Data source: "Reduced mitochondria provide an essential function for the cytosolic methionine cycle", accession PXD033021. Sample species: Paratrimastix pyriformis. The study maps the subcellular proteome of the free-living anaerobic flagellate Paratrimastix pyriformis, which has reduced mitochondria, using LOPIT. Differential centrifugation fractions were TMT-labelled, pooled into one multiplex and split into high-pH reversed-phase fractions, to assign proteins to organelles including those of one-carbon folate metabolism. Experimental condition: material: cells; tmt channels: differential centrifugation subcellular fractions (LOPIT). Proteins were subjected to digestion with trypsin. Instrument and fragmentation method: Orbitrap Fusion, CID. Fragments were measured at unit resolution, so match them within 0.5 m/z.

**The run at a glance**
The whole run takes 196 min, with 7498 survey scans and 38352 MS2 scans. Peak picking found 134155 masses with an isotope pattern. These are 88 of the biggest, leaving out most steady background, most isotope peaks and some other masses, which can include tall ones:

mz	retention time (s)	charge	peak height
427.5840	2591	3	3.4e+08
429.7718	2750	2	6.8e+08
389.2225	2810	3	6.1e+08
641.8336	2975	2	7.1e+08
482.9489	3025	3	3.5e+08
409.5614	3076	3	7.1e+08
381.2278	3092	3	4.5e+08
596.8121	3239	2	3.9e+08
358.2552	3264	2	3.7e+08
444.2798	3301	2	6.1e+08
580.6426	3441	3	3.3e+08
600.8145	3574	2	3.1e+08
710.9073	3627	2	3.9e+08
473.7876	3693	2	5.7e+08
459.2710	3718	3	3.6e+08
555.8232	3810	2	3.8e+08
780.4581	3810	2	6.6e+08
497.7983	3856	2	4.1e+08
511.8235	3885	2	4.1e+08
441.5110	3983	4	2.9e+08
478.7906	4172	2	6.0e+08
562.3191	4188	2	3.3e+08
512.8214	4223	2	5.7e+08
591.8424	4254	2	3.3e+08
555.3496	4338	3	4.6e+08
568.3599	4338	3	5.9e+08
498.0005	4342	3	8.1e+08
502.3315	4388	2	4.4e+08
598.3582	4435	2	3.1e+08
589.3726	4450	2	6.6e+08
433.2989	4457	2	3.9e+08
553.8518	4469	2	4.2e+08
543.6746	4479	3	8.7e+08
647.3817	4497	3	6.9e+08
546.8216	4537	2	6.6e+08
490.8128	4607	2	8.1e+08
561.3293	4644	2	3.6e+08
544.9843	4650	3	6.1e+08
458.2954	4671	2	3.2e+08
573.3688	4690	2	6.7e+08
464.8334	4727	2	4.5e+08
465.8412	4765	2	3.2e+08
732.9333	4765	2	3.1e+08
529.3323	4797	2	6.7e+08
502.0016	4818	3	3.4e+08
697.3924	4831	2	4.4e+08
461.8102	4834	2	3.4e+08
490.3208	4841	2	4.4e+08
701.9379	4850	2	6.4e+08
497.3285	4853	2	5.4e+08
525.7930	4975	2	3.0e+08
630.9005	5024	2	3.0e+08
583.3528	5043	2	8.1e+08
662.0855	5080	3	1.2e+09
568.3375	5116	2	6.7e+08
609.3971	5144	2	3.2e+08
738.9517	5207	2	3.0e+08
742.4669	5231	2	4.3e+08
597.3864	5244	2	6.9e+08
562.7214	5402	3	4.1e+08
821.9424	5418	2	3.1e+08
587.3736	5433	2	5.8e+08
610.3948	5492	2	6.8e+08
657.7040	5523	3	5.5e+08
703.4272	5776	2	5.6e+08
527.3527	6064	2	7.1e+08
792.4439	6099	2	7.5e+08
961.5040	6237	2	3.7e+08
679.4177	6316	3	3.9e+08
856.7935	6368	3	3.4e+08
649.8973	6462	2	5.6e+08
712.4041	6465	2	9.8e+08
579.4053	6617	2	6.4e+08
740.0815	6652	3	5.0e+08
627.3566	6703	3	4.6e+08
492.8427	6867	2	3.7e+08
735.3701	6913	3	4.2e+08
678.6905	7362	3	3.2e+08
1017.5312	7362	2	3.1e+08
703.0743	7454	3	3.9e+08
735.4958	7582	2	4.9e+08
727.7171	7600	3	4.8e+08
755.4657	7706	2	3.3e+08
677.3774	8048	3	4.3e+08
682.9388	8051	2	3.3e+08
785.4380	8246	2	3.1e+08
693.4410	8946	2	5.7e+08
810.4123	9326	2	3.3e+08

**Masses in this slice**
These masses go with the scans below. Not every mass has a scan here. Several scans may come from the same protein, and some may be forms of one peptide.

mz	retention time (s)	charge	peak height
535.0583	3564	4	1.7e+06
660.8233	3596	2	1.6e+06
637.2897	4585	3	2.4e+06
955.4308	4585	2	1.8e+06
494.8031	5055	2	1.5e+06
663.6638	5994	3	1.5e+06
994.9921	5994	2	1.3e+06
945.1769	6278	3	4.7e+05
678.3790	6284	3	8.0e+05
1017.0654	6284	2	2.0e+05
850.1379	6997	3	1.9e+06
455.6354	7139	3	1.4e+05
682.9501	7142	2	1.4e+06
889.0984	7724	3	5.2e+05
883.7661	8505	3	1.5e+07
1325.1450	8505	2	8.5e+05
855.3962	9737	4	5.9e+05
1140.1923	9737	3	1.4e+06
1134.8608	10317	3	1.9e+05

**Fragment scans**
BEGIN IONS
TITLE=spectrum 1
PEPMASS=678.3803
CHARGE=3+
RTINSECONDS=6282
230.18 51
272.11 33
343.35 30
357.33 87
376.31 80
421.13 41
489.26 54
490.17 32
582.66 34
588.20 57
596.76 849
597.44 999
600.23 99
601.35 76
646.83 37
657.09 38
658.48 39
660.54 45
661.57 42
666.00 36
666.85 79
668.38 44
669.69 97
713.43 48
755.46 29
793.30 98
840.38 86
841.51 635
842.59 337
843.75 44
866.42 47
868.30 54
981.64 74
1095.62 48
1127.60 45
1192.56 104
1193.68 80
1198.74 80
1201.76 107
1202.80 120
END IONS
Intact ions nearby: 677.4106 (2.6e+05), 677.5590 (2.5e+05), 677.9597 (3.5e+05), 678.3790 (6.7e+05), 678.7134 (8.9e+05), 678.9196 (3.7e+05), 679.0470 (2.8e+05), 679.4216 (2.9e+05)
Peak identities: 272.11: y2 +PR, 840.38: y8, 1095.62: y11 +PAS, 1192.56: y12 +P, 596.76: y12++, 600.23: b4, 713.43: b5 +L, 357.33: b5++, 841.51: b6 +Q, 1193.68: b10, 597.44: b10++, 842.59: b6 M+1
Peptide: (tmt)-IVSALQPPASPEEAAAPR (90%)
Protein: Anaphase-promoting complex subunit 1 (PAPYR_4389, A0ABQ8UK94)

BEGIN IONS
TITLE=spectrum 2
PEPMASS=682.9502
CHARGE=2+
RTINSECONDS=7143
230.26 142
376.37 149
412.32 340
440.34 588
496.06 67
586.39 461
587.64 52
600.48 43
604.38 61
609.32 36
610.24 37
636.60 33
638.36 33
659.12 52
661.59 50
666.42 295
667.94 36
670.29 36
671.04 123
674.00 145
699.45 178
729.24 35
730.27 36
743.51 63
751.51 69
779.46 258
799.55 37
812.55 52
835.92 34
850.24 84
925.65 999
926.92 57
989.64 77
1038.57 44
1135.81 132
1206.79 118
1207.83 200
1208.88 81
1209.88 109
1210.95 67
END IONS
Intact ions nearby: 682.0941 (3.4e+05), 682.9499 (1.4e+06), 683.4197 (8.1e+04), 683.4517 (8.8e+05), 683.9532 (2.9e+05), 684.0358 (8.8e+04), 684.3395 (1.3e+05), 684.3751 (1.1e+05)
Peak identities: 376.37: y1 +K(tmt), 586.39: y3 +PL, 699.45: y4 +L, 925.65: y6 +PE, 1038.57: y7 +L, 440.34: b2 +(tmt)-PL, 666.42: b4 +PE, 779.46: b5 +L, 989.64: b7 +PL, 412.32: a2, 638.36: a4, 751.51: a5, 674.00: precursor-H2O++
Peptide: (tmt)-PLPELPLK(tmt) (99%)
Protein: Anaphase-promoting complex subunit 1 (PAPYR_4389, A0ABQ8UK94)

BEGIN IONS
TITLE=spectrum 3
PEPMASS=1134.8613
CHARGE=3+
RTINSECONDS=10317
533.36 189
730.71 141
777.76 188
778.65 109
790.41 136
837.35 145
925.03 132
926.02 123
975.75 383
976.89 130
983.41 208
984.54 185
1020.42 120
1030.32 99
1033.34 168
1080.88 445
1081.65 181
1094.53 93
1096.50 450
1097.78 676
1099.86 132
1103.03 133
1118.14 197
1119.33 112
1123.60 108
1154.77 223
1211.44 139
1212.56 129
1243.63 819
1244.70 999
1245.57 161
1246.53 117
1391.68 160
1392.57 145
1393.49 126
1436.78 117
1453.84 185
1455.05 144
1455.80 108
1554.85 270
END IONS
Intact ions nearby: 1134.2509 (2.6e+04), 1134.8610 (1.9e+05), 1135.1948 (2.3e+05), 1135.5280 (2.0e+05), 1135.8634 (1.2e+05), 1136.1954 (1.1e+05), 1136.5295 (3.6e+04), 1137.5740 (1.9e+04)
Peak identities: 533.36: y4, 790.41: y6 +WA, 1020.42: y8 +DD, 1391.68: y12, 925.03: y17++, 975.75: y18++ +T, 1080.88: y20++ +PI, 983.41: b7, 1096.50: b8 +I, 1243.63: b9 +F, 1453.84: b11 +PI, 1554.85: b12 +T, 1099.86: b19++, 1392.57: y12 M+1
Peptide: (tmt)-AMSDMAFIFPITPASAMGENADDWATEQR (90%)
Protein: Pyruvate:ferredoxin oxidoreductase (PAPYR_12211, A0ABQ8U3W5)

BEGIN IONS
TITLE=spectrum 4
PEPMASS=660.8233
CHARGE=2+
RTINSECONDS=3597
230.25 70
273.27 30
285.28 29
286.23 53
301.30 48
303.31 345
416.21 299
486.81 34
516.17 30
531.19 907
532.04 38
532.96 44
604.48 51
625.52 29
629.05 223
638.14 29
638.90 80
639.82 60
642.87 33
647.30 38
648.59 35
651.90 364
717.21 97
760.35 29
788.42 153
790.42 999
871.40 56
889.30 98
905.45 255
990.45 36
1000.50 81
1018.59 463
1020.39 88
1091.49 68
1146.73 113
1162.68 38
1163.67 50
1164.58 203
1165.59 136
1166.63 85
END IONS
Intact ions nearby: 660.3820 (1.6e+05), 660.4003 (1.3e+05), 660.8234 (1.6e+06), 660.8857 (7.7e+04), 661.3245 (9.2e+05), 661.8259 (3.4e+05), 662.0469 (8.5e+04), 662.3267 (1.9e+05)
Peak identities: 303.31: y2 +QR, 604.48: y5 +ATE, 790.42: y6 +W, 905.45: y7 +D, 1020.39: y8 +D, 301.30: b1 +(tmt)-A, 416.21: b2 +D, 531.19: b3 +D, 717.21: b4 +W, 788.42: b5 +A, 889.30: b6 +T, 1018.59: b7 +E, 1146.73: b8 +Q, 285.28: y2-H2O, 286.23: y2-NH3, 516.17: y4-NH3, 871.40: b6-H2O, 1000.50: b7-H2O, 273.27: a1, 760.35: a5, 990.45: a7, 651.90: precursor-H2O++, 532.04: b3 M+1
Peptide: (tmt)-ADDWATEQR (99%)
Protein: Pyruvate:ferredoxin oxidoreductase (PAPYR_12211, A0ABQ8U3W5)

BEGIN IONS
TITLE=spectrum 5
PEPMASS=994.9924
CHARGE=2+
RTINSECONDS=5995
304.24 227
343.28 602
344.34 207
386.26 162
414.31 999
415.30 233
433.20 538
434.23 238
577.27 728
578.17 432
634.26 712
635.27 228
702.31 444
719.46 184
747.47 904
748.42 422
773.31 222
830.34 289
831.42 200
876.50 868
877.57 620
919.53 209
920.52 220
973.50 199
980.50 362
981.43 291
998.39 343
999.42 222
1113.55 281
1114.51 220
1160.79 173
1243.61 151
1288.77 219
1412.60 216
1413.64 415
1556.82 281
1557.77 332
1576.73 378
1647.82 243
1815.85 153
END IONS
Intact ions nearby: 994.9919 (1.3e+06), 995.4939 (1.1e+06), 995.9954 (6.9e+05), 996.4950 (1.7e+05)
Peak identities: 304.24: y2 +ER, 433.20: y3 +E, 702.31: y6 +GPD, 773.31: y7 +A, 830.34: y8 +G, 998.39: y10 +PA, 1113.55: y11 +D, 1412.60: y14 +GLE, 343.28: b1 +(tmt)-L, 414.31: b2 +A, 577.27: b3 +Y, 634.26: b4 +G, 747.47: b5 +L, 876.50: b6 +E, 1556.82: b14, 973.50: b7-H2O, 386.26: a2, 719.46: a5, 415.30: b2 M+1, 635.27: b4 M+1, 748.42: b5 M+1, 831.42: y8 M+1, 877.57: b6 M+1, 999.42: y10 M+1, 1114.51: y11 M+1
Peptide: (tmt)-LAYGLEDPAGAGPDEER (99%)
Protein: Anaphase-promoting complex subunit 1 (PAPYR_4389, A0ABQ8UK94)

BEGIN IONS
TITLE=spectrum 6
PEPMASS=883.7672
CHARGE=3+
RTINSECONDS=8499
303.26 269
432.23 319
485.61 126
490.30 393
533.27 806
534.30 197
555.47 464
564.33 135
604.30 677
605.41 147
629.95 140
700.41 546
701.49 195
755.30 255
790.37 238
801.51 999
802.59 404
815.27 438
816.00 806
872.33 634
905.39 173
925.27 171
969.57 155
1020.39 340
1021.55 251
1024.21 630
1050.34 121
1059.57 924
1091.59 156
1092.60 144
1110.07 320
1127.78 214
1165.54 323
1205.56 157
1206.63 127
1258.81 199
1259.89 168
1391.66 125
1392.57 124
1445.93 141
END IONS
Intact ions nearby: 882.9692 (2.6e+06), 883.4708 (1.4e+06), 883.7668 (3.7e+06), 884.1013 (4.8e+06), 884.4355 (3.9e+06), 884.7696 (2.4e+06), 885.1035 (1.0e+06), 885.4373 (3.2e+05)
Against scan 3, the neutral mass is about 753.28 Da lighter. The peaks in common include scan 3's y4, y6, y8, y12 and y17++. Shifted by that mass: scan 3's b9 to 490.30 (b2 here), b11 to 700.41 (b4 here), b12 to 801.51 (b5 here).
Peak identities: 303.26: y2 +QR, 432.23: y3 +E, 533.27: y4 +T, 604.30: y5 +A, 790.37: y6 +W, 905.39: y7 +D, 1020.39: y8 +D, 1091.59: y9 +A, 1205.56: y10 +N, 1391.66: y12 +GE, 925.27: y17++, 490.30: b2 +(tmt)-IF, 700.41: b4 +PI, 801.51: b5 +T, 969.57: b7 +PA, 1127.78: b9 +SA, 564.33: b9++, 1258.81: b10 +M, 629.95: b10++, 815.27: b14++, 534.30: y4 M+1, 605.41: y5 M+1, 701.49: b4 M+1, 802.59: b5 M+1, 1021.55: y8 M+1, 1206.63: y10 M+1, 1259.89: b10 M+1, 1392.57: y12 M+1
Peptide: (tmt)-IFPITPASAMGENADDWATEQR (99%)
Protein: Pyruvate:ferredoxin oxidoreductase (PAPYR_12211, A0ABQ8U3W5)

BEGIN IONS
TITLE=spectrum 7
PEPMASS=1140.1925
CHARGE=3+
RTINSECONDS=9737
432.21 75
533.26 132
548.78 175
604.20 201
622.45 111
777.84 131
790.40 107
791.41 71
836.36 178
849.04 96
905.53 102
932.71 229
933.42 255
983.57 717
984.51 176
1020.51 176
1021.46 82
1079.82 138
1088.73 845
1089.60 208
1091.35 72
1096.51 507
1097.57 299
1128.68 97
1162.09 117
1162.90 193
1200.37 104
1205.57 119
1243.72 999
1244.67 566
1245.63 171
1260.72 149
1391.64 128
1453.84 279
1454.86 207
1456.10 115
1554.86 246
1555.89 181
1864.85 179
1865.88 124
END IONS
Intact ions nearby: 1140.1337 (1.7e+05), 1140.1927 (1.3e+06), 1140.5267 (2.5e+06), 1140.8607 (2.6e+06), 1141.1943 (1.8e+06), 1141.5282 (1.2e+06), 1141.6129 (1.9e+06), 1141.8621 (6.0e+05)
Against scan 3, the neutral mass is about 15.99 Da heavier. Shared peaks include that scan's b8, b9, b11, b12, y4, y6, y8 and y12. Moved by the same mass, divided by the ion's charge: that scan's y20++ to 1088.73.
Peak identities: 533.26: y4, 790.40: y6 +WA, 1020.51: y8 +DD, 1091.35: y9 +A, 1205.57: y10 +N, 1391.64: y12 +GE, 849.04: y15++ +SAM(ox), 1864.85: y17 +PA, 1088.73: y20++ +PIT, 1162.09: y21++ +F, 836.36: b6, 1096.51: b8 +FI, 1243.72: b9 +F, 622.45: b9++, 1453.84: b11 +PI, 1554.86: b12 +T, 1200.37: b21++, 905.53: y7 or b15++, 983.57: b7 or y18++, 791.41: y6 M+1, 1021.46: y8 M+1, 1097.57: b8 M+1, 1244.67: b9 M+1, 1454.86: b11 M+1, 1555.89: b12 M+1, 1865.88: y17 M+1
Peptide: (tmt)-AMSDMAFIFPITPASAM(ox)GENADDWATEQR (99%)
Protein: Pyruvate:ferredoxin oxidoreductase (PAPYR_12211, A0ABQ8U3W5)

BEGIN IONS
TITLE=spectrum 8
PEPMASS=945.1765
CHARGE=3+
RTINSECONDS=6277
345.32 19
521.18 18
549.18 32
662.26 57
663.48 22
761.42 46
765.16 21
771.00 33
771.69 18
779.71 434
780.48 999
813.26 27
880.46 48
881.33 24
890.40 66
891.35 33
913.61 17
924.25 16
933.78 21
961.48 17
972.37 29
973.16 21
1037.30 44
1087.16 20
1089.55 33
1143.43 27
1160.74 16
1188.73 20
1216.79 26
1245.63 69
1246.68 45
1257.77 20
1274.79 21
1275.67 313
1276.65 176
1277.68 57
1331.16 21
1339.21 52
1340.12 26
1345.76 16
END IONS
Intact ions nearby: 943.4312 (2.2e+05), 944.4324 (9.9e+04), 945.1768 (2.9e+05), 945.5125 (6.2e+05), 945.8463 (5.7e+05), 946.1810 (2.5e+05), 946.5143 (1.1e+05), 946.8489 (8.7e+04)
Peak identities: 880.46: y9, 779.71: y16++, 972.37: y20++, 1037.30: y21++ +E, 1216.79: y24++ +FLV, 549.18: b3 +(tmt)-DGF, 662.26: b4 +L, 761.42: b5 +V, 890.40: b6 +E, 961.48: b7 +A, 1275.67: b10 +QAD, 771.00: y16-H2O++, 881.33: y9 M+1, 891.35: b6 M+1, 1276.65: b10 M+1
Peptide: (tmt)-DGFLVEAQADPVASPARPGQLAAPAR (90%)
Protein: Anaphase-promoting complex subunit 1 (PAPYR_4389, A0ABQ8UK94)

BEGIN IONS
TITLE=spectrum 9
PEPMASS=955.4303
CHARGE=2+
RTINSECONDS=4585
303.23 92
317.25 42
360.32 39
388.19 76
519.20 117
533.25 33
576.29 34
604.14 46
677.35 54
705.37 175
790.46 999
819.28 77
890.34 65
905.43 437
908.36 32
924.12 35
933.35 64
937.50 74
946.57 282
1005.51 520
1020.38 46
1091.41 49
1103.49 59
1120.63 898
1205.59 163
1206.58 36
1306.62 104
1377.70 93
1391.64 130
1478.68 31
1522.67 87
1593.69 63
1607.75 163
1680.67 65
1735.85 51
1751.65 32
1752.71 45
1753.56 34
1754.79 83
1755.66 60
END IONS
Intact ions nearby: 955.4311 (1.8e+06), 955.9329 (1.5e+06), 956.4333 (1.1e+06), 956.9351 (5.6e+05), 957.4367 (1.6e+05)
Against scan 4, this peptide measures about 589.21 Da heavier. The peaks in common include scan 4's y2, y6, y7 and y8. Moved by the same mass: that scan's b1 to 890.34 (b7 here), b2 to 1005.51 (b8 here), b3 to 1120.63 (b9 here), b4 to 1306.62 (b10 here), b5 to 1377.70 (b11 here).
Peak identities: 303.23: y2 +QR, 533.25: y4 +TE, 790.46: y6 +WA, 905.43: y7 +D, 1020.38: y8 +D, 1091.41: y9 +A, 1205.59: y10 +N, 1391.64: y12 +GE, 1522.67: y13 +M, 1593.69: y14 +A, 317.25: b1 +(tmt)-S, 388.19: b2 +A, 519.20: b3 +M, 576.29: b4 +G, 705.37: b5 +E, 890.34: b7 +NA, 1005.51: b8 +D, 1120.63: b9 +D, 1306.62: b10 +W, 1377.70: b11 +A, 1478.68: b12 +T, 1607.75: b13 +E, 1735.85: b14 +Q, 1103.49: b9-NH3, 360.32: a2, 677.35: a5, 946.57: precursor-H2O++, 1206.58: y10 M+1
Peptide: (tmt)-SAMGENADDWATEQR (99%)
Protein: Pyruvate:ferredoxin oxidoreductase (PAPYR_12211, A0ABQ8U3W5)

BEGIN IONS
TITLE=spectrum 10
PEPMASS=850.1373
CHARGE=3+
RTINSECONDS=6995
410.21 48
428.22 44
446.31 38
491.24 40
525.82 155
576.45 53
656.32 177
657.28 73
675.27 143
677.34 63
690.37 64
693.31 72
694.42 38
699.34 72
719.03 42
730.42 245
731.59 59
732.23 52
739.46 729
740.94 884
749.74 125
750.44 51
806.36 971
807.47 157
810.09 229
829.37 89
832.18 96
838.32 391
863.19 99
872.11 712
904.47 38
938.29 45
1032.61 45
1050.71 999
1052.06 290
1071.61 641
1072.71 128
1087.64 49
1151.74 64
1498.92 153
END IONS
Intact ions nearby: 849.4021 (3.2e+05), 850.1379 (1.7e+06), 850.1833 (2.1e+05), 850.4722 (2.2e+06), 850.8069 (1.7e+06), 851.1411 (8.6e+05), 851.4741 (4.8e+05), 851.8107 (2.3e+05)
Peak identities: 656.32: y6, 1050.71: y10, 525.82: y10++, 1151.74: y11 +T, 576.45: y11++, 739.46: y14++ +PQT, 872.11: y17++ +PPA, 677.34: b5, 806.36: b6 +E, 1071.61: b9 +PPA, 699.34: b12++ +PQT, 1498.92: b13 +T, 749.74: b13++, 1052.06: b19++, 428.22: y4-H2O, 1032.61: y10-H2O, 730.42: y14-H2O++, 863.19: y17-H2O++, 690.37: b12-H2O++, 740.94: b13-H2O++, 938.29: b17-H2O++, 657.28: y6 M+1, 807.47: b6 M+1, 1072.71: b9 M+1
Peptide: (tmt)-SFAAAEPPAPQTTPTPVPITVAR (90%)
Protein: Anaphase-promoting complex subunit 1 (PAPYR_4389, A0ABQ8UK94)

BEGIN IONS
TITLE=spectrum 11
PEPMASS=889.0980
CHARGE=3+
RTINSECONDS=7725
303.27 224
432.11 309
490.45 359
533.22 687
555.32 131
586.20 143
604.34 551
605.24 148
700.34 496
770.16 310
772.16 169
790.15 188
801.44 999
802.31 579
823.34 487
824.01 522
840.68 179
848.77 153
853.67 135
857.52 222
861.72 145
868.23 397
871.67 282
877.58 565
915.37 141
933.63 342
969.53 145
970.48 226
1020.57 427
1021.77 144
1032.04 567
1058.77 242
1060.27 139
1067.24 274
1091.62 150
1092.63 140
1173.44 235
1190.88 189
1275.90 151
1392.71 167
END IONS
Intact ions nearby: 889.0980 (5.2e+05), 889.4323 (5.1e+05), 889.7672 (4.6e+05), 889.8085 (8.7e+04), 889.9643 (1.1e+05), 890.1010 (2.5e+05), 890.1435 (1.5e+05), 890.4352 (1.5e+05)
Against scan 6, the neutral mass is about 15.99 Da heavier. Recurring here: scan 6's b7, y2, y3, y4, y5, y6, y8 and y9. Moved by the same mass, divided by the ion's charge: that scan's b14++ to 823.34.
Peak identities: 303.27: y2 +QR, 432.11: y3 +E, 533.22: y4 +T, 604.34: y5 +A, 790.15: y6 +W, 1020.57: y8 +DD, 1091.62: y9 +A, 770.16: y13++, 848.77: y15++ +SA, 490.45: b2 +(tmt)-IF, 700.34: b4 +PI, 801.44: b5 +T, 969.53: b7 +PA, 823.34: b14++, 1067.24: b18++, 586.20: y5-H2O, 605.24: y5 M+1, 802.31: b5 M+1, 1021.77: y8 M+1
Peptide: (tmt)-IFPITPASAM(ox)GENADDWATEQR (99%)
Protein: Pyruvate:ferredoxin oxidoreductase (PAPYR_12211, A0ABQ8U3W5)

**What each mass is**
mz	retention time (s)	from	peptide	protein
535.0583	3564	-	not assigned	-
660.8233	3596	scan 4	(tmt)-ADDWATEQR	Pyruvate:ferredoxin oxidoreductase (A0ABQ8U3W5)
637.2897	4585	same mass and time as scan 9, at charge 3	(tmt)-SAMGENADDWATEQR	Pyruvate:ferredoxin oxidoreductase (A0ABQ8U3W5)
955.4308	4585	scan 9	(tmt)-SAMGENADDWATEQR	Pyruvate:ferredoxin oxidoreductase (A0ABQ8U3W5)
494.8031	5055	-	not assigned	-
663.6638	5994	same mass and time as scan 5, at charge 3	(tmt)-LAYGLEDPAGAGPDEER	Anaphase-promoting complex subunit 1 (A0ABQ8UK94)
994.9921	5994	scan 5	(tmt)-LAYGLEDPAGAGPDEER	Anaphase-promoting complex subunit 1 (A0ABQ8UK94)
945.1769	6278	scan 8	(tmt)-DGFLVEAQADPVASPARPGQLAAPAR	Anaphase-promoting complex subunit 1 (A0ABQ8UK94)
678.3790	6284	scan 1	(tmt)-IVSALQPPASPEEAAAPR	Anaphase-promoting complex subunit 1 (A0ABQ8UK94)
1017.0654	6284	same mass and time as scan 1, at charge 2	(tmt)-IVSALQPPASPEEAAAPR	Anaphase-promoting complex subunit 1 (A0ABQ8UK94)
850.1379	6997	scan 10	(tmt)-SFAAAEPPAPQTTPTPVPITVAR	Anaphase-promoting complex subunit 1 (A0ABQ8UK94)
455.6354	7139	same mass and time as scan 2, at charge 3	(tmt)-PLPELPLK(tmt)	Anaphase-promoting complex subunit 1 (A0ABQ8UK94)
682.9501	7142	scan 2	(tmt)-PLPELPLK(tmt)	Anaphase-promoting complex subunit 1 (A0ABQ8UK94)
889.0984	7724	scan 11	(tmt)-IFPITPASAM(ox)GENADDWATEQR	Pyruvate:ferredoxin oxidoreductase (A0ABQ8U3W5)
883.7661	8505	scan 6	(tmt)-IFPITPASAMGENADDWATEQR	Pyruvate:ferredoxin oxidoreductase (A0ABQ8U3W5)
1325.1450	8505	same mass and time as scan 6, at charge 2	(tmt)-IFPITPASAMGENADDWATEQR	Pyruvate:ferredoxin oxidoreductase (A0ABQ8U3W5)
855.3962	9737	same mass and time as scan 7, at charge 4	(tmt)-AMSDMAFIFPITPASAM(ox)GENADDWATEQR	Pyruvate:ferredoxin oxidoreductase (A0ABQ8U3W5)
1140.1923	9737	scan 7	(tmt)-AMSDMAFIFPITPASAM(ox)GENADDWATEQR	Pyruvate:ferredoxin oxidoreductase (A0ABQ8U3W5)
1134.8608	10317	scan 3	(tmt)-AMSDMAFIFPITPASAMGENADDWATEQR	Pyruvate:ferredoxin oxidoreductase (A0ABQ8U3W5)

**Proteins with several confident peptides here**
- Scans 1, 2, 5, 8 and 10: 5 peptides of Anaphase-promoting complex subunit 1 (PAPYR_4389, A0ABQ8UK94). These scans cover residues 694-719, 1126-1133, 1220-1237, 1240-1256 and 1738-1760 of its 1837 residues.
- Scans 3, 4, 6, 7, 9 and 11: 4 peptides of Pyruvate:ferredoxin oxidoreductase (PAPYR_12211, A0ABQ8U3W5). These scans cover residues 731-759 of its 1870 residues.